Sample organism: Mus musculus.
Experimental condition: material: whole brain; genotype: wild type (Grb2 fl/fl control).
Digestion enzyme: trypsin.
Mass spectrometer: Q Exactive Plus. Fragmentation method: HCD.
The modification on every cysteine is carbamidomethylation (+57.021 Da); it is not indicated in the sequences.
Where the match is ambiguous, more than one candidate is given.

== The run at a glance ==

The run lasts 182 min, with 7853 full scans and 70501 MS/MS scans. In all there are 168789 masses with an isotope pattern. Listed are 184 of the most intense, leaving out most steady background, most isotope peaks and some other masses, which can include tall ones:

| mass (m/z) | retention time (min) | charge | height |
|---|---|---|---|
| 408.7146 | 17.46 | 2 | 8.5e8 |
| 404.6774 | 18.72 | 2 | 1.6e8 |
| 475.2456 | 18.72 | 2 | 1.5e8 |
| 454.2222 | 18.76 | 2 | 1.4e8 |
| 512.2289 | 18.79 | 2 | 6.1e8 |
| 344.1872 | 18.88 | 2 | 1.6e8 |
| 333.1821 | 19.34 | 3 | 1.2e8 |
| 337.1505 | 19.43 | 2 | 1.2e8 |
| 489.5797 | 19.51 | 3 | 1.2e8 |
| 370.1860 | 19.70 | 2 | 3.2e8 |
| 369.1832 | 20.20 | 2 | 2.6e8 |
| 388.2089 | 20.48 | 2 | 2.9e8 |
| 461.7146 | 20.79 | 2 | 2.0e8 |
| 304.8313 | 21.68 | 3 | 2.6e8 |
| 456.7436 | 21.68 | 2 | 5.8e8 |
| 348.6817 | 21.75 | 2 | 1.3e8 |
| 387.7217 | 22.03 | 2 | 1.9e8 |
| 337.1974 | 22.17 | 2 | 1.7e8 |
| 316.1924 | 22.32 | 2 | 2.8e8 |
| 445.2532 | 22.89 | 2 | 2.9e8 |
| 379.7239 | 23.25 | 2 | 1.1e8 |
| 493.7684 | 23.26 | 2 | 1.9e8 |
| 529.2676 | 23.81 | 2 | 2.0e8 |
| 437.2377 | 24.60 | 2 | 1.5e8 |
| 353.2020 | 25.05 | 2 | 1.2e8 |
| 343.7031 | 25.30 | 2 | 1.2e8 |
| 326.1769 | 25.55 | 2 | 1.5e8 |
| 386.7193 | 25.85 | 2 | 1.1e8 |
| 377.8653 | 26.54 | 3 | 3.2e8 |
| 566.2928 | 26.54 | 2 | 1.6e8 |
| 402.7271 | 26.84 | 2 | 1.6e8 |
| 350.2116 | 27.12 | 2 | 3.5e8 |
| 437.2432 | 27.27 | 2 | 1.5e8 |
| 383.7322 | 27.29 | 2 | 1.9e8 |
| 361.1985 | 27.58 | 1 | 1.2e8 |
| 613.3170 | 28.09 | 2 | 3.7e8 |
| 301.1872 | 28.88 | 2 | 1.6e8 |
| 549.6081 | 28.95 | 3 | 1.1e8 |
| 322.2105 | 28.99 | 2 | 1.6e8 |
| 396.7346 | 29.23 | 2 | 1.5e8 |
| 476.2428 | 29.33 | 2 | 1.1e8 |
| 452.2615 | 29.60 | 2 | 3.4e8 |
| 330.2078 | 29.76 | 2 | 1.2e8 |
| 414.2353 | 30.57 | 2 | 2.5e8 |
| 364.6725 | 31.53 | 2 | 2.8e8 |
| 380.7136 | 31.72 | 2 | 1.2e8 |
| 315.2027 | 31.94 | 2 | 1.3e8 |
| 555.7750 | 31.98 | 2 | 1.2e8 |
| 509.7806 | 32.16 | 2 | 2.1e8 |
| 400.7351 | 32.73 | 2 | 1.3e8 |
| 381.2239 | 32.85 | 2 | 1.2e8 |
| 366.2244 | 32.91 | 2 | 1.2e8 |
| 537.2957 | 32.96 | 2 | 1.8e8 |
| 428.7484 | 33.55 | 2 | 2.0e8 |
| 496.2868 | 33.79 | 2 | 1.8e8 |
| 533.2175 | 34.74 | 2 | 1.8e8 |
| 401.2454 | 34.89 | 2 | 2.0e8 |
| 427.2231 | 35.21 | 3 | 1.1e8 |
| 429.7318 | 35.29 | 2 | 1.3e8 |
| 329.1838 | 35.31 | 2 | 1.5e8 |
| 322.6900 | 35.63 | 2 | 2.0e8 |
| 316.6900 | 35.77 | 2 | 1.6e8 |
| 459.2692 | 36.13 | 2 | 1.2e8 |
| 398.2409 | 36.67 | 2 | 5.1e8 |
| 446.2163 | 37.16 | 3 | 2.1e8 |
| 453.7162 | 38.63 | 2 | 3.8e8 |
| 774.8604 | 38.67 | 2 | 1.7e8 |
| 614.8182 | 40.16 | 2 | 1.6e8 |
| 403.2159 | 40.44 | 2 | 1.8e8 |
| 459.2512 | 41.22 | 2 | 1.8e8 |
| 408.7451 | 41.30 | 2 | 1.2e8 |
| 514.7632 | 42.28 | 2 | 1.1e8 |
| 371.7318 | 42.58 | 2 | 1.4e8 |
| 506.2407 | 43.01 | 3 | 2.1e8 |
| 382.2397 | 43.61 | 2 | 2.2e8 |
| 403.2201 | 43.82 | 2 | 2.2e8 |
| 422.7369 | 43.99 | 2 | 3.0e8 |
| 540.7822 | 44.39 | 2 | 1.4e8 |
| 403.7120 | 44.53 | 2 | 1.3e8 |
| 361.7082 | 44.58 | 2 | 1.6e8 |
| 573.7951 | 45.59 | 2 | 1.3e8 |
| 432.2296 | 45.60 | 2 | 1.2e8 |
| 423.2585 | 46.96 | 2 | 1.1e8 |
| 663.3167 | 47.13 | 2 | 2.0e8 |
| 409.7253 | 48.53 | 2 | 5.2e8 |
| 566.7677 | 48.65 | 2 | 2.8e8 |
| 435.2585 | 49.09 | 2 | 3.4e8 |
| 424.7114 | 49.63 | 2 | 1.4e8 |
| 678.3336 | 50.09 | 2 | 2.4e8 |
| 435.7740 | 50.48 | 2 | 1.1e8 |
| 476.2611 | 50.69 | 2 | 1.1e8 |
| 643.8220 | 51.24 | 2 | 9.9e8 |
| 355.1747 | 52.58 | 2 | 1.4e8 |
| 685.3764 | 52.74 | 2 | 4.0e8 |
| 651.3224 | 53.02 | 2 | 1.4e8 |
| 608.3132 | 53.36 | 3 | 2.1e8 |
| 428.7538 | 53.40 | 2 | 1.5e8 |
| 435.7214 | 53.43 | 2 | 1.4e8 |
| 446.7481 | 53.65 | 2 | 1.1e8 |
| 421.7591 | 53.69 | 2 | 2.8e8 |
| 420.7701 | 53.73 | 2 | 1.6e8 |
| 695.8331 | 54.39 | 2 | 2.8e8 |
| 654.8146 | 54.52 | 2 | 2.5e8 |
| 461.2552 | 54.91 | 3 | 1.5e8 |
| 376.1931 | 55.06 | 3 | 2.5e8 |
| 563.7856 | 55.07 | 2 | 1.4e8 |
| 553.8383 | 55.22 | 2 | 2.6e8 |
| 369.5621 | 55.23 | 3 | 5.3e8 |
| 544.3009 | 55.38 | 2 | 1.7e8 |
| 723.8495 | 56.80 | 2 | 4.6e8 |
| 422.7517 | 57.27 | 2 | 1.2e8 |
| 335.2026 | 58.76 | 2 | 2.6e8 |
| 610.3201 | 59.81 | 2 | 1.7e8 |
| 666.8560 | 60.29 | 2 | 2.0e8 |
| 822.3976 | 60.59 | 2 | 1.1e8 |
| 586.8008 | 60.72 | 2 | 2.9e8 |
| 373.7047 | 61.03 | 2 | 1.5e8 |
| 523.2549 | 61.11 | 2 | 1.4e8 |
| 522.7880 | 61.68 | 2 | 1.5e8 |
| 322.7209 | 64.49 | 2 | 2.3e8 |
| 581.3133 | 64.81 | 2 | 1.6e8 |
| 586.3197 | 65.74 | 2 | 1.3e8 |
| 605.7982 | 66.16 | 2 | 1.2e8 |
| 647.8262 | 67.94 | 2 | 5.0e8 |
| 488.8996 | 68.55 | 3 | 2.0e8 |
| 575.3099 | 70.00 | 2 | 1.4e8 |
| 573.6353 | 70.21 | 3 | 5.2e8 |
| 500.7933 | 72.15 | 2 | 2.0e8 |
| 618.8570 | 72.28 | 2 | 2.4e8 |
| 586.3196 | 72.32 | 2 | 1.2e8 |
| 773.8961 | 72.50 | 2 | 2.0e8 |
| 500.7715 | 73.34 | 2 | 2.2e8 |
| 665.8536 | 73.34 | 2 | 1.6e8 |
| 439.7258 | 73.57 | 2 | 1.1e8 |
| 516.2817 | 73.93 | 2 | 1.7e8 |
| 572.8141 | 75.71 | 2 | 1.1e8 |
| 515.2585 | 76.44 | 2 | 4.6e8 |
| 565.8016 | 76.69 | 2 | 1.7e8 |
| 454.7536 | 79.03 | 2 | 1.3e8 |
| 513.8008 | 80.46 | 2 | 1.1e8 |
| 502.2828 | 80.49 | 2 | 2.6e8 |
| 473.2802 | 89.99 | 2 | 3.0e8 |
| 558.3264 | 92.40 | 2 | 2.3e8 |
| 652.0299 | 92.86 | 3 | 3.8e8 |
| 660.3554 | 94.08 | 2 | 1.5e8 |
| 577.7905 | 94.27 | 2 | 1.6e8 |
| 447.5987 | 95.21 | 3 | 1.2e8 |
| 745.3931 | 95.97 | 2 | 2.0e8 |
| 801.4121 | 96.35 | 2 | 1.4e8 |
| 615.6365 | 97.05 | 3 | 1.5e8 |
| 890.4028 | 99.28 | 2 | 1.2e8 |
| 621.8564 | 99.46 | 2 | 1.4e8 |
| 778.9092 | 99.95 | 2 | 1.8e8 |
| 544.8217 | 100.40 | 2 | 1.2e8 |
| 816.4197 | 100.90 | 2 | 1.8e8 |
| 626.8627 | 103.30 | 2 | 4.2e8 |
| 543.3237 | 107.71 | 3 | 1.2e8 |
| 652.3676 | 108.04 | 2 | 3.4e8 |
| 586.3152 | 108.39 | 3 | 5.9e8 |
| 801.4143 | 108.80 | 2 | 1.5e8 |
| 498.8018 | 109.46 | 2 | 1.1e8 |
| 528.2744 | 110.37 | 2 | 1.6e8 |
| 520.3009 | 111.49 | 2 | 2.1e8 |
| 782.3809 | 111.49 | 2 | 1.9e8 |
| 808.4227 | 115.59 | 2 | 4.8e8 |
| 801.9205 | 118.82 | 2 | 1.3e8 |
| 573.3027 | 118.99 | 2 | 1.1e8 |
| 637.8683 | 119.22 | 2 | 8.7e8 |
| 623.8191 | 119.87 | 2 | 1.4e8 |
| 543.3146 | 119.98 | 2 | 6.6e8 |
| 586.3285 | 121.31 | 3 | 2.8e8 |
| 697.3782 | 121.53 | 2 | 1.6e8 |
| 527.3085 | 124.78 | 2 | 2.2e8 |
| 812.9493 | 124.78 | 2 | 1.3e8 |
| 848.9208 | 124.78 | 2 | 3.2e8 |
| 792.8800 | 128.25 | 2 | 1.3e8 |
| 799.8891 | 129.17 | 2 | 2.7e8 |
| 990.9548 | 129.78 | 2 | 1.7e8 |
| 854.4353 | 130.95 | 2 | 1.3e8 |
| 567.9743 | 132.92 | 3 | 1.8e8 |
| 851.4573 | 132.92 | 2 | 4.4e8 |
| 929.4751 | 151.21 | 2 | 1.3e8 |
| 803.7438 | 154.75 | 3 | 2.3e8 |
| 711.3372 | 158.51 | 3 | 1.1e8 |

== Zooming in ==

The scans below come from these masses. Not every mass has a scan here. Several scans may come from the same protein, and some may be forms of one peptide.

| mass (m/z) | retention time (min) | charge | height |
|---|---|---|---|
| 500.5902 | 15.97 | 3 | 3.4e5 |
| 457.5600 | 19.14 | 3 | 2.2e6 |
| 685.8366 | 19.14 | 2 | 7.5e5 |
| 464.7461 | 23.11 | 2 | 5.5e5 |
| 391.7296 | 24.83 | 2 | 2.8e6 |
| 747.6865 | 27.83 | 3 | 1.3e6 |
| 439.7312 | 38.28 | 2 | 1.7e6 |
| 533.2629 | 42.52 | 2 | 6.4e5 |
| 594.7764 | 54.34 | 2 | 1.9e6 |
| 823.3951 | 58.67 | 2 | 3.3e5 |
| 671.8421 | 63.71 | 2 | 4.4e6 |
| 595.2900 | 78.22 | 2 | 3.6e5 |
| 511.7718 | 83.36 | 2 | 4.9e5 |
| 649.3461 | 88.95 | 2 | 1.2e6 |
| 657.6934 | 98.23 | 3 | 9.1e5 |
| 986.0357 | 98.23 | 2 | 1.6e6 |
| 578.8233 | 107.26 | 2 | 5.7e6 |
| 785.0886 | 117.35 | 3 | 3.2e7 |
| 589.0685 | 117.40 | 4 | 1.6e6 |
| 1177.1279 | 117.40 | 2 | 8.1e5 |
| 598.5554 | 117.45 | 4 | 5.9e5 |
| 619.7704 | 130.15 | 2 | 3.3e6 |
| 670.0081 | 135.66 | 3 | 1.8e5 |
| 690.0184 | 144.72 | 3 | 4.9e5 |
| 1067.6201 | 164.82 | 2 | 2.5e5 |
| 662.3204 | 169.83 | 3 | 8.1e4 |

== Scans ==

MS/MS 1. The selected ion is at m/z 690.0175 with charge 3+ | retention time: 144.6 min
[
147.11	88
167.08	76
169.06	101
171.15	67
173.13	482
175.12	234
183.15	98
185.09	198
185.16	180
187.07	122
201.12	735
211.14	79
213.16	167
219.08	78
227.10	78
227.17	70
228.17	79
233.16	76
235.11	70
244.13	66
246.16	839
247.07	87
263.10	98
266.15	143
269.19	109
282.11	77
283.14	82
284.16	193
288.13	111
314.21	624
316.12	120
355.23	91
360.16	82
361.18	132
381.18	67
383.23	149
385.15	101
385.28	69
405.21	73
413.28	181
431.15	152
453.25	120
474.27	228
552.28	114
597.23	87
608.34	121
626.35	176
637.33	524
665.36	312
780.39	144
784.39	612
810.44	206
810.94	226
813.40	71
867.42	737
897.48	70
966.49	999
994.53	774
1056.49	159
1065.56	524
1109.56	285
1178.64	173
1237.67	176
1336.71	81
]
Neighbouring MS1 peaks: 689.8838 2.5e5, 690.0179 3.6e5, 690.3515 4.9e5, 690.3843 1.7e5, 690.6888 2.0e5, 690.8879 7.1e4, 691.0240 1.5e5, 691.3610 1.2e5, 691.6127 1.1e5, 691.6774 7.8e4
Interpreted peaks:
| m/z | ion |
|---|---|
| 175.12 | y1 |
| 246.16 | y2 |
| 361.18 | y3 |
| 474.27 | y4 |
| 637.33 | y5 |
| 784.39 | y6 |
| 897.48 | y7 |
| 994.53 | y8 |
| 1109.56 | y9 |
| 1237.67 | y10 |
| 1336.71 | y11 |
| 810.44 | y14(2+) |
| 187.07 | b2 |
| 169.06 | b2-18 |
| 316.12 | b3-18 |
| 431.15 | b4-18 |
| 1056.49 | b10-18 |
| 266.15 | internal PSV-18 |
| 284.16 | internal PSV |
| 360.16 | internal FDP |
| 383.23 | internal PSVV |
| 626.35 | internal PSVVKD |
| 810.94 | y14(2+) M+1 |
Best match: EGFDPSVVKDPLFYLDAR
Match probability: 0.99
Alternative assignments: none
Protein: Long-chain fatty acid transport protein 4 (Slc27a4, Q91VE0)

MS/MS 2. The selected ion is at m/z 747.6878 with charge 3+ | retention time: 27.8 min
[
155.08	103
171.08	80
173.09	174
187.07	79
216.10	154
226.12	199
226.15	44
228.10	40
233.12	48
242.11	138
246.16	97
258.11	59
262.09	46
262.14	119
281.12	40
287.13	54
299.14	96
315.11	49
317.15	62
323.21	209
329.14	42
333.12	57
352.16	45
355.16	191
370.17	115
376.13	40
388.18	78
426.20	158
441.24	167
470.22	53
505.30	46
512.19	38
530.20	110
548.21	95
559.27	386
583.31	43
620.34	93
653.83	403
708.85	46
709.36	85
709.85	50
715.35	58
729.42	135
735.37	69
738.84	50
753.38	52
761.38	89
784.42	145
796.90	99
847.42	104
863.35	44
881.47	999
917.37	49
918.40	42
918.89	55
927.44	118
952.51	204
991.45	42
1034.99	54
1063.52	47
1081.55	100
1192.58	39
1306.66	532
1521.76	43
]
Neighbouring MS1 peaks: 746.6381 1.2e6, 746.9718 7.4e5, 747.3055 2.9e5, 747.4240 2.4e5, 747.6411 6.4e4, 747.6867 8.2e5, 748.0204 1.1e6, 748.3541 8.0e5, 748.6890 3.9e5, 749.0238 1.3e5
Interpreted peaks:
| m/z | ion |
|---|---|
| 262.14 | y2 |
| 559.27 | y5 |
| 784.42 | y7 |
| 881.47 | y8 |
| 441.24 | y8(2+) |
| 952.51 | y9 |
| 1081.55 | y10 |
| 1306.66 | y12 |
| 653.83 | y12(2+) |
| 1521.76 | y14 |
| 761.38 | y14(2+) |
| 796.90 | y15(2+) |
| 847.42 | y16(2+) |
| 927.44 | y17(2+) |
| 1034.99 | y20(2+) |
| 173.09 | b2 |
| 317.15 | b4 |
| 388.18 | b5 |
| 548.21 | b6 |
| 1192.58 | y11-17 |
| 708.85 | y13-18(2+) |
| 155.08 | b2-18 |
| 242.11 | b3-18 |
| 299.14 | b4-18 |
| 370.17 | b5-18 |
| 530.20 | b6-18 |
| 917.37 | b10-18 |
| 216.10 | internal SQ |
| 226.12 | internal QP |
| 226.15 | internal PK |
| 258.11 | internal QE |
| 262.09 | internal CT |
| 287.13 | internal ASQ |
| 315.11 | internal ACT-18 |
| 323.21 | internal PPK |
| 329.14 | internal QEA |
| 333.12 | internal ACT |
| 355.16 | internal PQE |
| 376.13 | internal SGAC |
| 426.20 | internal PQEA |
| 620.34 | internal PPKPAE |
Best match: ATSGACTASQPQEAPPKPAEDK
Match probability: 0.99
Alternative assignments: none
Protein: Putative lipid scramblase CLPTM1 (Clptm1, Q8VBZ3)

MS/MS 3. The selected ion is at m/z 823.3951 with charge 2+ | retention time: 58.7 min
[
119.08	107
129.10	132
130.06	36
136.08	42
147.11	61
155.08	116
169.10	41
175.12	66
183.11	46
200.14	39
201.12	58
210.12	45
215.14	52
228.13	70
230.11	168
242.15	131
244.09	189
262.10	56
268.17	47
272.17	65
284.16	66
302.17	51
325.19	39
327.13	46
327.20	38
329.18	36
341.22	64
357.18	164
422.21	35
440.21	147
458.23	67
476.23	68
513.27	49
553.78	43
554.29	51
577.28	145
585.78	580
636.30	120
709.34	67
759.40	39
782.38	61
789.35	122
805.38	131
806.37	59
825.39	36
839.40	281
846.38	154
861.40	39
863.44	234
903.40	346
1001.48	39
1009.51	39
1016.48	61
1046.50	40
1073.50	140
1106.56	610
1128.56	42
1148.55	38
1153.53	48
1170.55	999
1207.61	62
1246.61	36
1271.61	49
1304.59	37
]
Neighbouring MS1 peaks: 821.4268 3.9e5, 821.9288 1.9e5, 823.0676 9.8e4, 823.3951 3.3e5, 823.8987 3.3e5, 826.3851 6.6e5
Interpreted peaks:
| m/z | ion |
|---|---|
| 175.12 | y1 |
| 272.17 | y2 |
| 577.28 | y5 |
| 789.35 | y7 |
| 846.38 | y8 |
| 903.40 | y9 |
| 1016.48 | y10 |
| 1073.50 | y11 |
| 1170.55 | y12 |
| 585.78 | y12(2+) |
| 1271.61 | y13 |
| 636.30 | y13(2+) |
| 262.10 | b3 |
| 476.23 | b5 |
| 513.27 | y5-64 |
| 782.38 | y8-64 |
| 839.40 | y9-64 |
| 1009.51 | y11-64 |
| 1106.56 | y12-64 |
| 1153.53 | y12-17 |
| 553.78 | y12-64(2+) |
| 1207.61 | y13-64 |
| 244.09 | b3-18 |
| 357.18 | b4-18 |
| 458.23 | b5-18 |
| 155.08 | internal PG |
| 169.10 | internal AP |
| 183.11 | internal SL-18 |
| 201.12 | internal SL |
| 215.14 | internal LT |
| 228.13 | internal GLG |
| 268.17 | internal PGL |
| 284.16 | internal SLT-18 |
| 302.17 | internal SLT |
| 325.19 | internal PGLG |
| 327.13 | internal GGPD |
| 554.29 | y12-64(2+) M+1 |
Best match: SSSLTPGLGGPDSM(ox)APR
Match probability: 0.99
Alternative assignments: none
Protein: Protein shisa-7 (Shisa7, Q8C3Q5)

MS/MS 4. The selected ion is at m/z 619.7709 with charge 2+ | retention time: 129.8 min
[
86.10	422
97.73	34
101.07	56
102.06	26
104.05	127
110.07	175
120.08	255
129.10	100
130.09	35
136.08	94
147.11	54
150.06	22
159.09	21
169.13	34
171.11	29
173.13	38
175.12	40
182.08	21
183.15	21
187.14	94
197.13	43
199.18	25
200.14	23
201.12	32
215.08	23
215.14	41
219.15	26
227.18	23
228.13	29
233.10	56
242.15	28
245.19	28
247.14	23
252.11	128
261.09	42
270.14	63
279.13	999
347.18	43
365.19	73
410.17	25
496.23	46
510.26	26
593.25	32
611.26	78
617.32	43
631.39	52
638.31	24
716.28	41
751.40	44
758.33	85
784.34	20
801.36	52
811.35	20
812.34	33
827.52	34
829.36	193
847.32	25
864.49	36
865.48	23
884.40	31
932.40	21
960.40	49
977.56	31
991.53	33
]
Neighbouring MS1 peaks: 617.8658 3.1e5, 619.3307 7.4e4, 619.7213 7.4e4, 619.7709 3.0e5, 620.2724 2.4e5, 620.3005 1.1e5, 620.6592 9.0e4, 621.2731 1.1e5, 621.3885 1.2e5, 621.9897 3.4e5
Interpreted peaks:
| m/z | ion |
|---|---|
| 182.08 | y1 |
| 279.13 | y2 |
| 410.17 | y3 |
| 252.11 | b2 |
| 365.19 | b3 |
| 496.23 | b4 |
| 611.26 | b5 |
| 758.33 | b6 |
| 829.36 | b7 |
| 960.40 | b8 |
| 347.18 | b3-18 |
| 593.25 | b5-18 |
| 811.35 | b7-18 |
| 812.34 | b7-17 |
| 200.14 | internal NI-28 |
| 228.13 | internal NI |
| 86.10 | imm. L/I |
| 104.05 | imm. M |
| 110.07 | imm. H |
| 120.08 | imm. F |
| 136.08 | imm. Y |
Best match: HNIMDFAMPY
Match probability: 0.99
Alternative assignments: none
Protein: Clathrin heavy chain 1 (Cltc, Q68FD5)

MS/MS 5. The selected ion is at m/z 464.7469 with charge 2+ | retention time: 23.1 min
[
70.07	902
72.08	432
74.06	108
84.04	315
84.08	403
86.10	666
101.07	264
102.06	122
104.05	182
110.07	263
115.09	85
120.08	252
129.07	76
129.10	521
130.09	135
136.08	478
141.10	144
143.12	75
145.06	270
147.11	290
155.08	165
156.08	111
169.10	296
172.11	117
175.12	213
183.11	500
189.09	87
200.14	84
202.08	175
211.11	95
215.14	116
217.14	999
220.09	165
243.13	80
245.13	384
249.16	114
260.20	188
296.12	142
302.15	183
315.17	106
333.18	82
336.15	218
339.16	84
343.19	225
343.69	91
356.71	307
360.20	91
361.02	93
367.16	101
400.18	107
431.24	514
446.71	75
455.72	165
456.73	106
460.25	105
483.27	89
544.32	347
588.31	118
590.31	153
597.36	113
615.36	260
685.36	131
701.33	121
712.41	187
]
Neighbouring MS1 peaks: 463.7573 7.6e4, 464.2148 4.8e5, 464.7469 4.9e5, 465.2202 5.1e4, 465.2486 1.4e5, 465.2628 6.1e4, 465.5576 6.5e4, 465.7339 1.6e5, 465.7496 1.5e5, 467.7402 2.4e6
Interpreted peaks:
| m/z | ion |
|---|---|
| 175.12 | y1 |
| 360.20 | y3 |
| 431.24 | y4 |
| 544.32 | y5 |
| 615.36 | y6 |
| 712.41 | y7 |
| 356.71 | y7(2+) |
| 296.12 | b3-18 |
| 367.16 | b4-18 |
| 102.06 | a1 |
| 189.09 | a2 |
| 70.07 | imm. P |
| 84.04 | imm. E-18 |
| 86.10 | imm. L/I |
| 101.07 | imm. Q |
Best match: ESPAIAQGR
Match probability: 0.99
Alternative assignments: none
Protein: Histidine--tRNA ligase, mitochondrial (Hars2, Q99KK9)

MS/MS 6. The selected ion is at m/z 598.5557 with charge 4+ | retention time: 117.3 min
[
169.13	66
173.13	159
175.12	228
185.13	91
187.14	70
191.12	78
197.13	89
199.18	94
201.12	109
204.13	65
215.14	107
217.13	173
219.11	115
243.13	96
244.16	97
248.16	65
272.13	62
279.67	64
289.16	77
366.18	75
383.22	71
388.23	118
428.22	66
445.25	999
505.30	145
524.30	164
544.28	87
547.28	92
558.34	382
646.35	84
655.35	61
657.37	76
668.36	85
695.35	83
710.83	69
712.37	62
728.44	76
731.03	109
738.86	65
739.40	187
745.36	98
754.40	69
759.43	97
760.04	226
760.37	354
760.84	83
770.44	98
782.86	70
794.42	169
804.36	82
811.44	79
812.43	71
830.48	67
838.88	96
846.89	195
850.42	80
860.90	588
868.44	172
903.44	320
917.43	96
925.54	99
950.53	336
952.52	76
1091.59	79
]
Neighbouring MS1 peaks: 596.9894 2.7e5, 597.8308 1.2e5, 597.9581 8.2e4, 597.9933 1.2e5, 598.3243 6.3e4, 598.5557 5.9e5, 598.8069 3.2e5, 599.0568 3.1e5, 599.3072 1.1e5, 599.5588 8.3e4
Interpreted peaks:
| m/z | ion |
|---|---|
| 175.12 | y1 |
| 289.16 | y2 |
| 388.23 | y3 |
| 445.25 | y4 |
| 558.34 | y5 |
| 279.67 | y5(2+) |
| 728.44 | y7 |
| 731.03 | y21(3+) |
| 760.04 | y22(3+) |
| 201.12 | b2 |
| 860.90 | b17(2+) |
| 917.43 | b18(2+) |
| 272.13 | y2-17 |
| 428.22 | y4-17 |
| 173.13 | a2 |
| 760.37 | y22(3+) M+1 |
Best match: ISGETIFVTAPHEATAGIIGVNR with a calcium ion in place of two protons (+37.947 Da); the site is not settled
Match probability: 0.40
Alternative assignments: none
Protein: Clathrin heavy chain 1 (Cltc, Q68FD5), if the peptide is right

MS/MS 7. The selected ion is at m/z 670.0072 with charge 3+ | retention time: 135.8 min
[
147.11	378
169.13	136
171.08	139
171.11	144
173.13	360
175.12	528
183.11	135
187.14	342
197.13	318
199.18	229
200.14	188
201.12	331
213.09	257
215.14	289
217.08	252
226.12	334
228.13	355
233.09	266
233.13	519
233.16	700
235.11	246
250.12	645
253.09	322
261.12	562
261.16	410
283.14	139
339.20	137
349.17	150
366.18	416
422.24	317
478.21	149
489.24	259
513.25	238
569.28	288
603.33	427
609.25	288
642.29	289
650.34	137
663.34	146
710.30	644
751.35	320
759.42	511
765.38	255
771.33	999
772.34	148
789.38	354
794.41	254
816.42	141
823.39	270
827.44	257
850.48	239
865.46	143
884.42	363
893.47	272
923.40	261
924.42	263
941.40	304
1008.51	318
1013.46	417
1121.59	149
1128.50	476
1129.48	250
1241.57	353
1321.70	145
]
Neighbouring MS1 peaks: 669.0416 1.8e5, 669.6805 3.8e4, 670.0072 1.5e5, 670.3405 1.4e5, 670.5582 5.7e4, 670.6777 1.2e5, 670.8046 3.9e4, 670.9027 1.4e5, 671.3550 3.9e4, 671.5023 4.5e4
Interpreted peaks:
| m/z | ion |
|---|---|
| 147.11 | y1 |
| 349.17 | y3 |
| 478.21 | y4 |
| 609.25 | y5 |
| 710.30 | y6 |
| 823.39 | y7 |
| 924.42 | y8 |
| 171.11 | b2 |
| 850.48 | b9 |
| 663.34 | b7-17 |
Best match: LGINPANIGFSTLTMESDK
Match probability: 0.90
Alternative assignments: none
Protein: Clathrin heavy chain 1 (Cltc, Q68FD5)

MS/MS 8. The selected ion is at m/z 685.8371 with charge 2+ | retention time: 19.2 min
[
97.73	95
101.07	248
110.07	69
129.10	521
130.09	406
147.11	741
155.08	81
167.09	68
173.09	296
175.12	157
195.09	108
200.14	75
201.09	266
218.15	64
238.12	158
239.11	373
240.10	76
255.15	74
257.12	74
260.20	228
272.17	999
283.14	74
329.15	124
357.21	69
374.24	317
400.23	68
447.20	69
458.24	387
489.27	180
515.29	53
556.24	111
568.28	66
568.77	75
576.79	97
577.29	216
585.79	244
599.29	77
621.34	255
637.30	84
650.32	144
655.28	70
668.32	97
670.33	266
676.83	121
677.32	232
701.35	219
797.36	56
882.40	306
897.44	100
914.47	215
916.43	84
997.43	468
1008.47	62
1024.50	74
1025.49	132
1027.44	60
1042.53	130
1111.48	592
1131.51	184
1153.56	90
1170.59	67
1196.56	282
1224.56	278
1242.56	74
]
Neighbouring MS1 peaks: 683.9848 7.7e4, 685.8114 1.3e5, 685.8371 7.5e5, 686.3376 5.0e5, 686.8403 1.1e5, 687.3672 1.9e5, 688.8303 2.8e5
Interpreted peaks:
| m/z | ion |
|---|---|
| 147.11 | y1 |
| 260.20 | y2 |
| 374.24 | y3 |
| 489.27 | y4 |
| 701.35 | y6 |
| 914.47 | y8 |
| 1042.53 | y9 |
| 1170.59 | y10 |
| 585.79 | y10(2+) |
| 650.32 | y11(2+) |
| 201.09 | b2 |
| 329.15 | b3 |
| 670.33 | b6 |
| 882.40 | b8 |
| 997.43 | b9 |
| 1111.48 | b10 |
| 556.24 | b10(2+) |
| 1224.56 | b11 |
| 129.10 | y1-18 |
| 130.09 | y1-17 |
| 357.21 | y3-17 |
| 897.44 | y8-17 |
| 1025.49 | y9-17 |
| 1153.56 | y10-17 |
| 576.79 | y10-18(2+) |
| 577.29 | y10-17(2+) |
| 173.09 | a2 |
| 1196.56 | a11 |
| 676.83 | p-18(2+) |
| 677.32 | p-17(2+) |
| 257.12 | internal QQ |
| 101.07 | imm. Q |
Best match: AEQQGRPDDNLK
Match probability: 0.99
Alternative assignments: none
Protein: Adenylate kinase isoenzyme 5 (Ak5, Q920P5)

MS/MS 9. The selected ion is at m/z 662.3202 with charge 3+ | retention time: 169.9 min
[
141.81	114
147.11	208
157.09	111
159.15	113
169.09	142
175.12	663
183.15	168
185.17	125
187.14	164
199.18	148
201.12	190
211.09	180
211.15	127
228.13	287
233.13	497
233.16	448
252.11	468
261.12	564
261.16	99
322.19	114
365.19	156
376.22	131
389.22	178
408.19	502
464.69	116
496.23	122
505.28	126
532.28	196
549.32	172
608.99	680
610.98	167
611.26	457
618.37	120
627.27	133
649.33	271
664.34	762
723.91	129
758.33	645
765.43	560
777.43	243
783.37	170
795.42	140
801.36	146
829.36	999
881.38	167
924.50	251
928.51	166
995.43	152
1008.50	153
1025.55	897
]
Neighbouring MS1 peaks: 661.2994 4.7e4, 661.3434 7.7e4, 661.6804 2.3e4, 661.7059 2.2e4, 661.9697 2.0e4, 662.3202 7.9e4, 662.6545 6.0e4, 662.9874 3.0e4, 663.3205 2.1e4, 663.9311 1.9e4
Relative to scan 4, this peptide measures about 746.41 Da heavier. Shared peaks include scan 4's b2, b3, b4, b5, b6 and b7. Shifted by that mass: that scan's y1 to 928.51 (y7 here), y2 to 1025.55 (y8 here).
Interpreted peaks:
| m/z | ion |
|---|---|
| 147.11 | y1 |
| 505.28 | y4 |
| 618.37 | y5 |
| 765.43 | y6 |
| 928.51 | y7 |
| 1025.55 | y8 |
| 252.11 | b2 |
| 365.19 | b3 |
| 496.23 | b4 |
| 611.26 | b5 |
| 758.33 | b6 |
| 829.36 | b7 |
| 261.12 | y2-17 |
| 389.22 | internal FIQ |
| 408.19 | internal PYF |
| 649.33 | internal PYFIQ |
Best match: HNIMDFAMPYFIQVMK
Match probability: 0.99
Alternative assignments: none
Protein: Clathrin heavy chain 1 (Cltc, Q68FD5)

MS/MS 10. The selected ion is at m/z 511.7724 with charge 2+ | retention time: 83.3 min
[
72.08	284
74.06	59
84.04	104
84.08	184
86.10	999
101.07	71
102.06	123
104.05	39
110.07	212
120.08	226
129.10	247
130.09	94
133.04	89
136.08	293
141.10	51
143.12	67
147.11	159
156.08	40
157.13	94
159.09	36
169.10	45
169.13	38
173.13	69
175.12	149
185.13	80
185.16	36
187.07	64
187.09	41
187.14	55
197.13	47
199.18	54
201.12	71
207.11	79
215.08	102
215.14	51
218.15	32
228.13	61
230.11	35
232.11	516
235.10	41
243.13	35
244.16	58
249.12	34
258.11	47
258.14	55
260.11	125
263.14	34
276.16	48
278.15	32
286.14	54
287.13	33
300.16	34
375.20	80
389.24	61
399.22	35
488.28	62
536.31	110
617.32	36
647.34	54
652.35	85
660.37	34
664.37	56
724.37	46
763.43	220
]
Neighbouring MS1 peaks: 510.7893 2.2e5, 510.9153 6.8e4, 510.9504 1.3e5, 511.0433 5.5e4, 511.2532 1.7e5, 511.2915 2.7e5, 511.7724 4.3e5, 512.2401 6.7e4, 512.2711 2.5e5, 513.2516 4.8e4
Interpreted peaks:
| m/z | ion |
|---|---|
| 147.11 | y1 |
| 276.16 | y2 |
| 389.24 | y3 |
| 536.31 | y4 |
| 664.37 | y5 |
| 763.43 | y6 |
| 260.11 | b2 |
| 129.10 | y1-18 |
| 130.09 | y1-17 |
| 258.14 | y2-18 |
| 647.34 | y5-17 |
| 133.04 | a1 |
| 232.11 | a2 |
| 215.14 | internal LE-28 |
| 228.13 | internal VQ |
| 243.13 | internal LE |
| 375.20 | internal VQF |
| 488.28 | internal VQFL |
| 72.08 | imm. V |
| 84.04 | imm. E-18 |
| 84.08 | imm. K-17 |
| 86.10 | imm. L/I |
| 101.07 | imm. Q |
| 102.06 | imm. E |
| 120.08 | imm. F |
Best match: CVVQFLEK
Match probability: 0.99
Alternative assignments: none
Protein: Serine/threonine-protein phosphatase 2A 56 kDa regulatory subunit (Ppp2r5d, Q7TNL5) (or a close relative)

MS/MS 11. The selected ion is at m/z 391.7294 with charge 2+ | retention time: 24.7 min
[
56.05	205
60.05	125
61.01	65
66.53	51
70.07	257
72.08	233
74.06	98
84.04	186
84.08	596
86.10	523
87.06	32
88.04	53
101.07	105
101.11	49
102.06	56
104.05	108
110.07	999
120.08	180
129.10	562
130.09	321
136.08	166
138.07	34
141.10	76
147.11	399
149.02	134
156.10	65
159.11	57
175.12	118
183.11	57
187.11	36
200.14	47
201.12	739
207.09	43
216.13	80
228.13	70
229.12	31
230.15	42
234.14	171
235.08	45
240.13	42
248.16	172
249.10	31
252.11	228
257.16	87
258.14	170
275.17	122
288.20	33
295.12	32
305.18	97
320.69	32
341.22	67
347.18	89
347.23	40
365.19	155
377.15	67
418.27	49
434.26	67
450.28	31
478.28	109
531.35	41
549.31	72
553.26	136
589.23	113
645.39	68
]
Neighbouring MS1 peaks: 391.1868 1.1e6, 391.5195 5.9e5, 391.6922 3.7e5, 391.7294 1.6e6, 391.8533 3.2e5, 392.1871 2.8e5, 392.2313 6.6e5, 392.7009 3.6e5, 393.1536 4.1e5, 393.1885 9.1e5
Interpreted peaks:
| m/z | ion |
|---|---|
| 147.11 | y1 |
| 234.14 | y2 |
| 305.18 | y3 |
| 418.27 | y4 |
| 531.35 | y5 |
| 645.39 | y6 |
| 252.11 | b2 |
| 365.19 | b3 |
| 478.28 | b4 |
| 549.31 | b5 |
| 129.10 | y1-18 |
| 130.09 | y1-17 |
| 216.13 | y2-18 |
| 201.12 | y4-17(2+) |
| 235.08 | b2-17 |
| 347.18 | b3-18 |
| 450.28 | a4 |
| 200.14 | internal NL-28 |
| 228.13 | internal NL |
| 341.22 | internal NLL |
| 60.05 | imm. S |
| 84.08 | imm. K-17 |
| 86.10 | imm. L/I |
| 87.06 | imm. N |
| 101.11 | imm. K |
| 110.07 | imm. H |
Best match: HNLLASK
Match probability: 0.99
Alternative assignments: none
Protein: Spectrin beta chain, non-erythrocytic 1 (Sptbn1, Q62261)

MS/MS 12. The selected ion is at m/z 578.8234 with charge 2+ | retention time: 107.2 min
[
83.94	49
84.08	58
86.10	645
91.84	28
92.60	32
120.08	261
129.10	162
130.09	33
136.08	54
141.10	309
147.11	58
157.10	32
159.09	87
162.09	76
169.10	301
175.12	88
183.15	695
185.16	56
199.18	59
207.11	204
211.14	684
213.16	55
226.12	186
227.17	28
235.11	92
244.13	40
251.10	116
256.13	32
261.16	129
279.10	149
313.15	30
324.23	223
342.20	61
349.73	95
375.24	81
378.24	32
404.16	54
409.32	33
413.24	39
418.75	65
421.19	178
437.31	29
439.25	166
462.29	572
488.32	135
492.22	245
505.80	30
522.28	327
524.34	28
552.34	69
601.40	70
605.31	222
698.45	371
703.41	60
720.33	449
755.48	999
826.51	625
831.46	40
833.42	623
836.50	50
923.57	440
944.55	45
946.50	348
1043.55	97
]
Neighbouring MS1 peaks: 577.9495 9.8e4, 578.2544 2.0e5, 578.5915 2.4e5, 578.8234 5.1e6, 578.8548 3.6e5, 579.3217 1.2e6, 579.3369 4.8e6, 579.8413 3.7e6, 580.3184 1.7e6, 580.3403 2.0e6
Interpreted peaks:
| m/z | ion |
|---|---|
| 147.11 | y1 |
| 261.16 | y2 |
| 421.19 | y3 |
| 492.22 | y4 |
| 605.31 | y5 |
| 720.33 | y6 |
| 833.42 | y7 |
| 946.50 | y8 |
| 1043.55 | y9 |
| 522.28 | y9(2+) |
| 211.14 | b2 |
| 324.23 | b3 |
| 437.31 | b4 |
| 552.34 | b5 |
| 129.10 | y1-18 |
| 130.09 | y1-17 |
| 244.13 | y2-17 |
| 404.16 | y3-17 |
| 183.15 | a2 |
| 409.32 | a4 |
| 524.34 | a5 |
| 199.18 | internal LL-28 |
| 227.17 | internal LL |
| 342.20 | internal LLD |
| 413.24 | internal LDIA |
| 439.25 | internal PLLD |
| 84.08 | imm. K-17 |
| 86.10 | imm. L/I |
Best match: LPLLDIACNK
Match probability: 0.99
Alternative assignments: none
Protein: Phytanoyl-CoA hydroxylase-interacting protein (Phyhip, Q8K0S0)
Likely interfering peptide: FSPAGPILSIR, charge 2, m/z 579.34; its peaks: y1 175.12, b2 235.11, y3 375.24, y4 488.32, y5 601.40, y6 698.45, y7 755.48, y8 826.51, y9 923.57

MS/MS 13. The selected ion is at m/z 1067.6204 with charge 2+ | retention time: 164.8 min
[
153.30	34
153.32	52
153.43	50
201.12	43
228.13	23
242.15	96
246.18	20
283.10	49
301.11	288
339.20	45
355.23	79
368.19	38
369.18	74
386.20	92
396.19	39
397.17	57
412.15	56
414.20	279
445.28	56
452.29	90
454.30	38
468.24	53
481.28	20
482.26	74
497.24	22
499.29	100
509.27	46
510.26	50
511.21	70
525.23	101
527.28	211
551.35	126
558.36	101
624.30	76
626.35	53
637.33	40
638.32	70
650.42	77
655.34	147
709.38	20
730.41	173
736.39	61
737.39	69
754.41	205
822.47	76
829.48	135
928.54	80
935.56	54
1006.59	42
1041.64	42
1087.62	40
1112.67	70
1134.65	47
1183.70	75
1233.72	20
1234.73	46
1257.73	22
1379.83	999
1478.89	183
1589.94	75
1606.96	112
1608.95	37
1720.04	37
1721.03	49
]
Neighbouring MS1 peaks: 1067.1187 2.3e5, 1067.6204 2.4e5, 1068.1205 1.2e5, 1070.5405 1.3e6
Interpreted peaks: none made
Best match: not identified

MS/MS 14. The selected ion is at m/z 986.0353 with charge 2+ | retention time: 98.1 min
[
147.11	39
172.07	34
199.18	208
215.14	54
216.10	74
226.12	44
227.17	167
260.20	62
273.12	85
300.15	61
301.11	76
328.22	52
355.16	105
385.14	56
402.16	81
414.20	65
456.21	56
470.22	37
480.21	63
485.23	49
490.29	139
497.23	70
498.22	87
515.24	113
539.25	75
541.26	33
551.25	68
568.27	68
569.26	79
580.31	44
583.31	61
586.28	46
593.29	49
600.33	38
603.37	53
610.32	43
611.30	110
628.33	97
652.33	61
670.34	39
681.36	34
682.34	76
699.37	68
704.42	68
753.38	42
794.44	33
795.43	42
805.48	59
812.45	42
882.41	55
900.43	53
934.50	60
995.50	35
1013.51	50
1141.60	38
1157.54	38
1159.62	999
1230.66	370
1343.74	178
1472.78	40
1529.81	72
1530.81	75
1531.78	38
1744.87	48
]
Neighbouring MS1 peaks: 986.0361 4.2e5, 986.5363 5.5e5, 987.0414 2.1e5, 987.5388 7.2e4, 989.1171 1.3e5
Interpreted peaks:
| m/z | ion |
|---|---|
| 147.11 | y1 |
| 260.20 | y2 |
| 490.29 | y4 |
| 603.37 | y5 |
| 704.42 | y6 |
| 934.50 | y8 |
| 1159.62 | y10 |
| 580.31 | y10(2+) |
| 1230.66 | y11 |
| 1343.74 | y12 |
| 1472.78 | y13 |
| 1529.81 | y14 |
| 1744.87 | y16 |
| 227.17 | b2 |
| 328.22 | b3 |
| 628.33 | b6 |
| 812.45 | b8 |
| 1141.60 | y10-18 |
| 610.32 | b6-18 |
| 611.30 | b6-17 |
| 794.44 | b8-18 |
| 795.43 | b8-17 |
| 199.18 | a2 |
| 600.33 | a6 |
| 172.07 | internal NG |
| 215.14 | internal IT |
| 216.10 | internal TN |
| 226.12 | internal PQ |
| 273.12 | internal TNG |
| 300.15 | internal GEL |
| 301.11 | internal NGE |
| 355.16 | internal PQE |
| 402.16 | internal TNGE |
| 414.20 | internal NGEL |
| 456.21 | internal PQET |
| 670.34 | internal PQETTI |
| 1530.81 | y14 M+1 |
Best match: IITNGELAPQETTITEIK
Match probability: 0.99
Alternative assignments: none
Protein: Adenylate kinase isoenzyme 5 (Ak5, Q920P5)

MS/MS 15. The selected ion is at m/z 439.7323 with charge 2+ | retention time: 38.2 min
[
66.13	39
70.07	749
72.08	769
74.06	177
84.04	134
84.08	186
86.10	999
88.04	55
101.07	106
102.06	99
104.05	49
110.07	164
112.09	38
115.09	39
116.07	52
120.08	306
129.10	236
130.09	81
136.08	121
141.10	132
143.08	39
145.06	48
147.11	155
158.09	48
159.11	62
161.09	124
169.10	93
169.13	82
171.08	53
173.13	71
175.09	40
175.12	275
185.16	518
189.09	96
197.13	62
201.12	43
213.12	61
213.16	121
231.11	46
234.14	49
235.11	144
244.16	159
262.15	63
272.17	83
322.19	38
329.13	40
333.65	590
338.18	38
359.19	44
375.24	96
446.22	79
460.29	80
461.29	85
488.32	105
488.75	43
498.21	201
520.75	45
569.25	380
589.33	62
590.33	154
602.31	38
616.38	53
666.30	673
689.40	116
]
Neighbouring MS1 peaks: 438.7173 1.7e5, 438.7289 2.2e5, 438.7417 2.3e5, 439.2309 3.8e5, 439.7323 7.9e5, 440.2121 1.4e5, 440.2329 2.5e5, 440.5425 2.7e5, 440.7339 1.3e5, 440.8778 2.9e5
Interpreted peaks:
| m/z | ion |
|---|---|
| 175.12 | y1 |
| 338.18 | y2 |
| 498.21 | y3 |
| 569.25 | y4 |
| 666.30 | y5 |
| 333.65 | y5(2+) |
| 213.16 | b2 |
| 158.09 | y1-17 |
| 185.16 | a2 |
| 141.10 | internal PA-28 |
| 169.10 | internal PA |
| 329.13 | internal PAC |
| 70.07 | imm. P |
| 72.08 | imm. V |
| 86.10 | imm. L/I |
| 112.09 | imm. R-17 |
| 136.08 | imm. Y |
Best match: VLPACYR
Match probability: 0.98
Alternative assignments: none
Protein: Uncharacterized protein C1orf198 homolog (Q8C3W1)

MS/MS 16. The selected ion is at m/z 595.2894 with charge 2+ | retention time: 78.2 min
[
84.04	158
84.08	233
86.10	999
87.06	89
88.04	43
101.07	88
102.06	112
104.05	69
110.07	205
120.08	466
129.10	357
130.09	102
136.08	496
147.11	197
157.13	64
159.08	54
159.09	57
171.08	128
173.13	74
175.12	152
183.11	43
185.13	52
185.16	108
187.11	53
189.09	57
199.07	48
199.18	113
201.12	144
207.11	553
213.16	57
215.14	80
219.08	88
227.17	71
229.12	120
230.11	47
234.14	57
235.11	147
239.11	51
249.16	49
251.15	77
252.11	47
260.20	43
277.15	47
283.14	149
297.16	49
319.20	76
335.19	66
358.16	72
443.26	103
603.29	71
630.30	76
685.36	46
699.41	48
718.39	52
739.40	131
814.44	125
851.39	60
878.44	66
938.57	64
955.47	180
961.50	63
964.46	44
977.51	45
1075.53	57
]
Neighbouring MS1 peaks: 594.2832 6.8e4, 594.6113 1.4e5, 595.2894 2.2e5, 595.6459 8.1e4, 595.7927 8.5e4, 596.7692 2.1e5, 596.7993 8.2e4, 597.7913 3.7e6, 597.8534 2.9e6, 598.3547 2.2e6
Interpreted peaks:
| m/z | ion |
|---|---|
| 147.11 | y1 |
| 234.14 | y2 |
| 335.19 | y3 |
| 739.40 | y7 |
| 955.47 | y9 |
| 235.11 | b2 |
| 129.10 | y1-18 |
| 130.09 | y1-17 |
| 207.11 | a2 |
| 84.04 | imm. E-18 |
| 84.08 | imm. K-17 |
| 86.10 | imm. L/I |
| 102.06 | imm. E |
| 120.08 | imm. F |
Best match: SFSEGSFLTSK
Match probability: 0.99
Alternative assignments: none
Protein: Oxysterol-binding protein 2 (Osbp2, Q5QNQ6)

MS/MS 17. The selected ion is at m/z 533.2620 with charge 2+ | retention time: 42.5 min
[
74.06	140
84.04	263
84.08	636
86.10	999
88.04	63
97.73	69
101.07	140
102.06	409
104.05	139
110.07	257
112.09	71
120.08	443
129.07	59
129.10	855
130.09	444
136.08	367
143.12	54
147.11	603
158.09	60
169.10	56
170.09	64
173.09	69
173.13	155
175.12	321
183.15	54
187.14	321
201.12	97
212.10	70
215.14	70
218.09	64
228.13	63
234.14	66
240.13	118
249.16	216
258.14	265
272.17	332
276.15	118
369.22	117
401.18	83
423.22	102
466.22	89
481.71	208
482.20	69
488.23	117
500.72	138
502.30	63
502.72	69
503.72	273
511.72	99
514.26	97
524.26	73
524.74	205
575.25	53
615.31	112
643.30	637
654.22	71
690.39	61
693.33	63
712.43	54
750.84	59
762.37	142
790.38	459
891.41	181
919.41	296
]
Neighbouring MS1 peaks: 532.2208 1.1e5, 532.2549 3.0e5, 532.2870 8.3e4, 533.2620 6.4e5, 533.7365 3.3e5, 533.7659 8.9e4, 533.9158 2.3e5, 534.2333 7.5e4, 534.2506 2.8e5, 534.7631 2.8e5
Interpreted peaks:
| m/z | ion |
|---|---|
| 147.11 | y1 |
| 276.15 | y2 |
| 423.22 | y3 |
| 401.18 | b3 |
| 514.26 | b4 |
| 643.30 | b5 |
| 790.38 | b6 |
| 919.41 | b7 |
| 129.10 | y1-18 |
| 130.09 | y1-17 |
| 258.14 | y2-18 |
| 891.41 | y7-18 |
| 615.31 | a5 |
| 762.37 | a6 |
| 524.26 | p-18(2+) |
| 84.04 | imm. E-18 |
| 84.08 | imm. K-17 |
| 86.10 | imm. L/I |
| 88.04 | imm. D |
| 102.06 | imm. E |
| 112.09 | imm. R-17 |
| 120.08 | imm. F |
Best match: RDELEFEK
Match probability: 0.99
Alternative assignments: none
Protein: Fasciculation and elongation protein zeta-1 (Fez1, Q8K0X8) (or a close relative)

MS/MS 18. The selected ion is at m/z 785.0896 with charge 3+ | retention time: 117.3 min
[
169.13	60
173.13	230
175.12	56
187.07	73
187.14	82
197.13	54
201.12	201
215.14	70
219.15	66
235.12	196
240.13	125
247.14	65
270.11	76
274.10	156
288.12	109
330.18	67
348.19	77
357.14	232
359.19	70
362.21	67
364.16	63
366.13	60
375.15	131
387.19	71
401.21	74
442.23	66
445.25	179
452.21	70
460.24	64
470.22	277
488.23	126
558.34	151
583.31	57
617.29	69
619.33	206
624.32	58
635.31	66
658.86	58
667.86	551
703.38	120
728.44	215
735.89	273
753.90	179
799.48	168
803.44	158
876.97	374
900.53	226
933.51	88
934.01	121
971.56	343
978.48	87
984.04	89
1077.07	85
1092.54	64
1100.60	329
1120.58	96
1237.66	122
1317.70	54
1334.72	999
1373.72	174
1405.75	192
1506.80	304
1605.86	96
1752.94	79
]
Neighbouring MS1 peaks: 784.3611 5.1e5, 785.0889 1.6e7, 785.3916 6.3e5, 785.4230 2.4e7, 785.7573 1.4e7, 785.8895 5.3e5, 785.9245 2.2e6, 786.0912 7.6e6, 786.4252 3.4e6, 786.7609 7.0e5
Interpreted peaks:
| m/z | ion |
|---|---|
| 175.12 | y1 |
| 445.25 | y4 |
| 558.34 | y5 |
| 728.44 | y7 |
| 799.48 | y8 |
| 900.53 | y9 |
| 971.56 | y10 |
| 1100.60 | y11 |
| 1237.66 | y12 |
| 619.33 | y12(2+) |
| 1334.72 | y13 |
| 667.86 | y13(2+) |
| 1405.75 | y14 |
| 703.38 | y14(2+) |
| 1506.80 | y15 |
| 753.90 | y15(2+) |
| 1605.86 | y16 |
| 803.44 | y16(2+) |
| 1752.94 | y17 |
| 876.97 | y17(2+) |
| 933.51 | y18(2+) |
| 984.04 | y19(2+) |
| 1077.07 | y21(2+) |
| 1120.58 | y22(2+) |
| 201.12 | b2 |
| 387.19 | b4 |
| 488.23 | b5 |
| 1317.70 | y13-17 |
| 658.86 | y13-18(2+) |
| 240.13 | b3-18 |
| 470.22 | b5-18 |
| 583.31 | b6-18 |
| 173.13 | a2 |
| 359.19 | a4 |
| 460.24 | a5 |
| 187.07 | internal GE |
| 187.14 | internal TI-28 |
| 197.13 | internal TI-18 |
| 215.14 | internal TI |
| 219.15 | internal FV-28 |
| 235.12 | internal PH |
| 247.14 | internal FV |
| 270.11 | internal GET-18 |
| 274.10 | internal SGE |
| 288.12 | internal GET |
| 330.18 | internal FVT-18 |
| 348.19 | internal FVT |
| 362.21 | internal TIF |
| 364.16 | internal PHE |
| 375.15 | internal SGET |
| 934.01 | y18(2+) M+1 |
Best match: ISGETIFVTAPHEATAGIIGVNR
Match probability: 0.99
Alternative assignments: none
Protein: Clathrin heavy chain 1 (Cltc, Q68FD5)

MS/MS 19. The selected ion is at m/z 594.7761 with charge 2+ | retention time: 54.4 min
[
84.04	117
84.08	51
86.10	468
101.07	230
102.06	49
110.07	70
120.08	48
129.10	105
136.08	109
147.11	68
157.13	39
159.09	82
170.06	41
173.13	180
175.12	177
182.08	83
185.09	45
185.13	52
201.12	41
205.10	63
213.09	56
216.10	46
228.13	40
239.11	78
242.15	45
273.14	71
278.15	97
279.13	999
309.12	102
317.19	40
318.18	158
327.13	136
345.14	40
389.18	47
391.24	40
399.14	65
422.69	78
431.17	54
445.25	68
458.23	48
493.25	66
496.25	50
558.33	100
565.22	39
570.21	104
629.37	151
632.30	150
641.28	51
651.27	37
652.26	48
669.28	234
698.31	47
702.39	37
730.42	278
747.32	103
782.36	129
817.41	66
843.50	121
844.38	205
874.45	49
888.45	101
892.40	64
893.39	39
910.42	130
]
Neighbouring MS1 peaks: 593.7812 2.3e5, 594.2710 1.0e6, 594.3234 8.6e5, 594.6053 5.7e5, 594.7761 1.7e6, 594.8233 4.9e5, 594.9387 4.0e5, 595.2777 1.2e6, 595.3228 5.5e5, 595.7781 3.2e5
Interpreted peaks:
| m/z | ion |
|---|---|
| 182.08 | y1 |
| 279.13 | y2 |
| 239.11 | b2 |
| 399.14 | b3 |
| 570.21 | b5 |
| 669.28 | b6 |
| 782.36 | b7 |
| 910.42 | b8 |
| 389.18 | y3-18 |
| 651.27 | b6-18 |
| 892.40 | b8-18 |
| 893.39 | b8-17 |
| 641.28 | a6 |
| 431.17 | internal CGNV |
| 84.04 | imm. Q-17 |
| 86.10 | imm. L/I |
| 101.07 | imm. Q |
| 110.07 | imm. H |
| 136.08 | imm. Y |
Best match: THCGNVLQPY
Match probability: 0.99
Alternative assignments: none
Protein: Phytanoyl-CoA hydroxylase-interacting protein (Phyhip, Q8K0S0)

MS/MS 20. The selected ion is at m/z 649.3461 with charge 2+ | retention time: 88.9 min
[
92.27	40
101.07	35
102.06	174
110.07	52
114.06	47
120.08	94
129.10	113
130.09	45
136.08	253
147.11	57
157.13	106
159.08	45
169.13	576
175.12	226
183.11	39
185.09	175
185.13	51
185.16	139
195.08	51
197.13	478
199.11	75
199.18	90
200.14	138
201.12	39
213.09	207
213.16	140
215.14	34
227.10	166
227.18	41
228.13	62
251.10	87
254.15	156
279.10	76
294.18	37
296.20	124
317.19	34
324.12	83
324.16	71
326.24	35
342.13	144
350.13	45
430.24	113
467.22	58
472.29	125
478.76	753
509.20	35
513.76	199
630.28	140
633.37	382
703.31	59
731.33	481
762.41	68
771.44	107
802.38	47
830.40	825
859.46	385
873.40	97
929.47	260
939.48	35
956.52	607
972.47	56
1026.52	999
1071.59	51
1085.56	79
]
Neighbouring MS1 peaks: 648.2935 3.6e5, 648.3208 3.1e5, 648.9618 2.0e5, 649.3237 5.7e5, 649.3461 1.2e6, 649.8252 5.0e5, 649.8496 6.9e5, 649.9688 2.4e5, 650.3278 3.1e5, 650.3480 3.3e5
Interpreted peaks:
| m/z | ion |
|---|---|
| 175.12 | y1 |
| 467.22 | y3 |
| 630.28 | y4 |
| 731.33 | y5 |
| 830.40 | y6 |
| 929.47 | y7 |
| 1026.52 | y8 |
| 513.76 | y8(2+) |
| 159.08 | b2 |
| 254.15 | b3-18 |
| 296.20 | internal PVV |
| 102.06 | imm. E |
| 136.08 | imm. Y |
Best match: ASIPVVTYYER
Match probability: 0.99
Alternative assignments: none
Protein: Adenylate kinase isoenzyme 5 (Ak5, Q920P5)

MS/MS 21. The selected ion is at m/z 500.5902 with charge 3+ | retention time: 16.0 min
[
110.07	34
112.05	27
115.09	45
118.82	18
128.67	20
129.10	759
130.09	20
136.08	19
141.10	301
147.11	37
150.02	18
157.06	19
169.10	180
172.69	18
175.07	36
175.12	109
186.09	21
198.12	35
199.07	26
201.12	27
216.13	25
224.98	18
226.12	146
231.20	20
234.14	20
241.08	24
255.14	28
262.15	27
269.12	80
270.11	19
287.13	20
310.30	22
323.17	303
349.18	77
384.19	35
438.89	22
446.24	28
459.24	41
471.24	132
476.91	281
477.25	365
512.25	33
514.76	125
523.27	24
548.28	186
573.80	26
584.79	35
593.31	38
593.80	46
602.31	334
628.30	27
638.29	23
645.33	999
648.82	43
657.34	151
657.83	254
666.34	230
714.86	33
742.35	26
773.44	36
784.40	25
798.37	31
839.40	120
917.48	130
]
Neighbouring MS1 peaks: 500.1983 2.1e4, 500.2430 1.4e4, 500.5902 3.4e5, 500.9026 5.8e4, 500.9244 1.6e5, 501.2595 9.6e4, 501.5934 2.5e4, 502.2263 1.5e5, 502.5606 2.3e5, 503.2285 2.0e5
Interpreted peaks:
| m/z | ion |
|---|---|
| 175.12 | y1 |
| 262.15 | y2 |
| 349.18 | y3 |
| 477.25 | y4 |
| 548.28 | y5 |
| 645.33 | y6 |
| 323.17 | y6(2+) |
| 917.48 | y9 |
| 459.24 | y9(2+) |
| 523.27 | y10(2+) |
| 573.80 | y11(2+) |
| 602.31 | y12(2+) |
| 666.34 | y13(2+) |
| 714.86 | y14(2+) |
| 476.91 | y14(3+) |
| 169.10 | b2 |
| 628.30 | y6-17 |
| 514.76 | y10-17(2+) |
| 593.31 | y12-18(2+) |
| 593.80 | y12-17(2+) |
| 657.34 | y13-18(2+) |
| 657.83 | y13-17(2+) |
| 141.10 | a2 |
| 157.06 | internal SS-18 |
| 175.07 | internal SS |
| 186.09 | internal QG |
| 198.12 | internal PQ-28 |
| 216.13 | internal SK |
| 226.12 | internal PQ |
| 269.12 | internal QGT-18 |
| 287.13 | internal QGT |
| 384.19 | internal PQGT |
| 512.25 | internal PQGTQ |
Best match: APQGTQGSKPAQSSR
Match probability: 0.99
Alternative assignments: none
Protein: Uncharacterized protein C1orf198 homolog (Q8C3W1)

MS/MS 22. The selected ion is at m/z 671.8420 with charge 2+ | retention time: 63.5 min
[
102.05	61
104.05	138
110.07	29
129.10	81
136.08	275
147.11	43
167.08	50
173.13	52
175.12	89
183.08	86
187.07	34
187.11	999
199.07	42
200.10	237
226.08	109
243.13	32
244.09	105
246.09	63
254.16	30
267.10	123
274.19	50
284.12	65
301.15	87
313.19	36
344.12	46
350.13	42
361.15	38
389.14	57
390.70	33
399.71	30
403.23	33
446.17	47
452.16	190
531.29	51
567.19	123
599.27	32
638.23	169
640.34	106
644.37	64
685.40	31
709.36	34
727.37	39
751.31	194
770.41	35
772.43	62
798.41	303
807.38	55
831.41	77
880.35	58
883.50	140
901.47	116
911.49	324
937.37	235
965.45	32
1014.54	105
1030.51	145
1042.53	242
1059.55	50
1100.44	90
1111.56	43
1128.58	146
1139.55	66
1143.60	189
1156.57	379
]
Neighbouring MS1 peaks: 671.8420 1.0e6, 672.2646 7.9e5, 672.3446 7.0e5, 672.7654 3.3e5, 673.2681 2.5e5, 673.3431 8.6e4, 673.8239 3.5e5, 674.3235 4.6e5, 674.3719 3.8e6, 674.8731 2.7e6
Interpreted peaks:
| m/z | ion |
|---|---|
| 187.11 | y2 |
| 301.15 | y3 |
| 254.16 | b2 |
| 640.34 | b6 |
| 727.37 | b7 |
| 798.41 | b8 |
| 399.71 | b8(2+) |
| 911.49 | b9 |
| 1042.53 | b10 |
| 1156.57 | b11 |
| 284.12 | y3-17 |
| 709.36 | b7-18 |
| 390.70 | b8-18(2+) |
| 1139.55 | b11-17 |
| 770.41 | a8 |
| 883.50 | a9 |
| 1014.54 | a10 |
| 1128.58 | a11 |
| 187.07 | internal AD |
| 246.09 | internal MN |
| 104.05 | imm. M |
Best match: RPISADSAIMNPA
Match probability: 0.99
Alternative assignments: none
Protein: Clathrin heavy chain 1 (Cltc, Q68FD5)

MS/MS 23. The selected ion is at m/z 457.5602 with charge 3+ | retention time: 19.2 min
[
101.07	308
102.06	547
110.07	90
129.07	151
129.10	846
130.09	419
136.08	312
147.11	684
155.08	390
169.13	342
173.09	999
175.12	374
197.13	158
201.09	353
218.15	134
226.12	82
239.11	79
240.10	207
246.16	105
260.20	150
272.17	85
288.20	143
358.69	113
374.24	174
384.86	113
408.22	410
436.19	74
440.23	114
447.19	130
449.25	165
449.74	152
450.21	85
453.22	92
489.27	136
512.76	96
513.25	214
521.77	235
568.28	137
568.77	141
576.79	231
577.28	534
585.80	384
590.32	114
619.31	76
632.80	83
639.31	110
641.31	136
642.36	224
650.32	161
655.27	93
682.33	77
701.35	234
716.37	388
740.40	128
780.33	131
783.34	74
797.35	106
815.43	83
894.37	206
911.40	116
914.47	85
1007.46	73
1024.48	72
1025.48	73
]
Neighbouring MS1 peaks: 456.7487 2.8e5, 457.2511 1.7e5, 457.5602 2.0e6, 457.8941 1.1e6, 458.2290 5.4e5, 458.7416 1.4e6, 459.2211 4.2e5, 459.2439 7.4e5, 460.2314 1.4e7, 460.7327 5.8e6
Same neutral mass as scan 8, at another charge and at about the same time. Recurring here: scan 8's y1, y2, y3, y4, y6, y8, y10(2+) and y11(2+).
Interpreted peaks:
| m/z | ion |
|---|---|
| 147.11 | y1 |
| 260.20 | y2 |
| 374.24 | y3 |
| 489.27 | y4 |
| 701.35 | y6 |
| 914.47 | y8 |
| 521.77 | y9(2+) |
| 585.80 | y10(2+) |
| 650.32 | y11(2+) |
| 201.09 | b2 |
| 129.10 | y1-18 |
| 130.09 | y1-17 |
| 512.76 | y9-18(2+) |
| 513.25 | y9-17(2+) |
| 576.79 | y10-18(2+) |
| 577.28 | y10-17(2+) |
| 641.31 | y11-18(2+) |
| 173.09 | a2 |
| 101.07 | imm. Q |
| 102.06 | imm. E |
Best match: AEQQGRPDDNLK
Match probability: 0.99
Alternative assignments: none
Protein: Adenylate kinase isoenzyme 5 (Ak5, Q920P5)

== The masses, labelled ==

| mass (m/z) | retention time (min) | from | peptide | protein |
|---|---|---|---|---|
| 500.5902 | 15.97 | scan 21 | APQGTQGSKPAQSSR | Uncharacterized protein C1orf198 homolog (Q8C3W1) |
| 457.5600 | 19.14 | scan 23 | AEQQGRPDDNLK | Ak5 |
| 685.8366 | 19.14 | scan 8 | AEQQGRPDDNLK | Ak5 |
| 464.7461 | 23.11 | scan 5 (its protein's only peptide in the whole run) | ESPAIAQGR | Hars2 (rests on one peptide) |
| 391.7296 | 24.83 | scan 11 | HNLLASK | Sptbn1 |
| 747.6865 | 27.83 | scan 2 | ATSGACTASQPQEAPPKPAEDK | Clptm1 |
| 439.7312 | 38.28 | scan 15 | VLPACYR | Uncharacterized protein C1orf198 homolog (Q8C3W1) |
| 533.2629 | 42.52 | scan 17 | RDELEFEK | Fez1 (or a close relative) |
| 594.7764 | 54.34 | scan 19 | THCGNVLQPY | Phyhip |
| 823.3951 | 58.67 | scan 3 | SSSLTPGLGGPDSM(ox)APR | Shisa7 |
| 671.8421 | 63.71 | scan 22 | RPISADSAIMNPA | Cltc |
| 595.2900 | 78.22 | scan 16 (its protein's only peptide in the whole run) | SFSEGSFLTSK | Osbp2 (rests on one peptide) |
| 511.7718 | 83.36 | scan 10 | CVVQFLEK | Ppp2r5d (or a close relative) |
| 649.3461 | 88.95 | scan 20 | ASIPVVTYYER | Ak5 |
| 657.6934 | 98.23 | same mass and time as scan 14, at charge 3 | IITNGELAPQETTITEIK | Ak5 |
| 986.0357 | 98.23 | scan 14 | IITNGELAPQETTITEIK | Ak5 |
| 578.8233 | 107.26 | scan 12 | LPLLDIACNK | Phyhip |
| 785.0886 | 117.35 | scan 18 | ISGETIFVTAPHEATAGIIGVNR | Cltc |
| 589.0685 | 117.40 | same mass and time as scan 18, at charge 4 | ISGETIFVTAPHEATAGIIGVNR | Cltc |
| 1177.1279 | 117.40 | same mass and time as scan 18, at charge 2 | ISGETIFVTAPHEATAGIIGVNR | Cltc |
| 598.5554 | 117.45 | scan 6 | ISGETIFVTAPHEATAGIIGVNR plus a calcium ion in place of two protons (+37.947 Da), site not determined (only a guess) | Cltc, if the peptide is right |
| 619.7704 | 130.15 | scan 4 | HNIMDFAMPY | Cltc |
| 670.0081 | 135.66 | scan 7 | LGINPANIGFSTLTMESDK | Cltc |
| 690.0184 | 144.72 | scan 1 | EGFDPSVVKDPLFYLDAR | Slc27a4 |
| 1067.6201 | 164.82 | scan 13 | not assigned | - |
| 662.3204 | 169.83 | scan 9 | HNIMDFAMPYFIQVMK | Cltc |

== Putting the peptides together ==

- Scans 4, 7, 9, 18 and 22: 5 peptides of Clathrin heavy chain 1 (Cltc, Q68FD5). These scans cover residues 18-36, 64-76, 298-320 and 1589-1604 of its 1675 residues. Scan 6 may belong here too.
- Scans 8, 14, 20 and 23: 3 peptides of Adenylate kinase isoenzyme 5 (Ak5, Q920P5). These scans cover residues 186-203, 258-269 and 524-534 of its 562 residues.
- Scans 12 and 19: 2 peptides of Phytanoyl-CoA hydroxylase-interacting protein (Phyhip, Q8K0S0). These scans cover residues 154-163 and 254-263 of its 330 residues.
- Scans 15 and 21: 2 peptides of Uncharacterized protein C1orf198 homolog (Q8C3W1). These scans cover residues 159-173 and 224-230 of its 322 residues.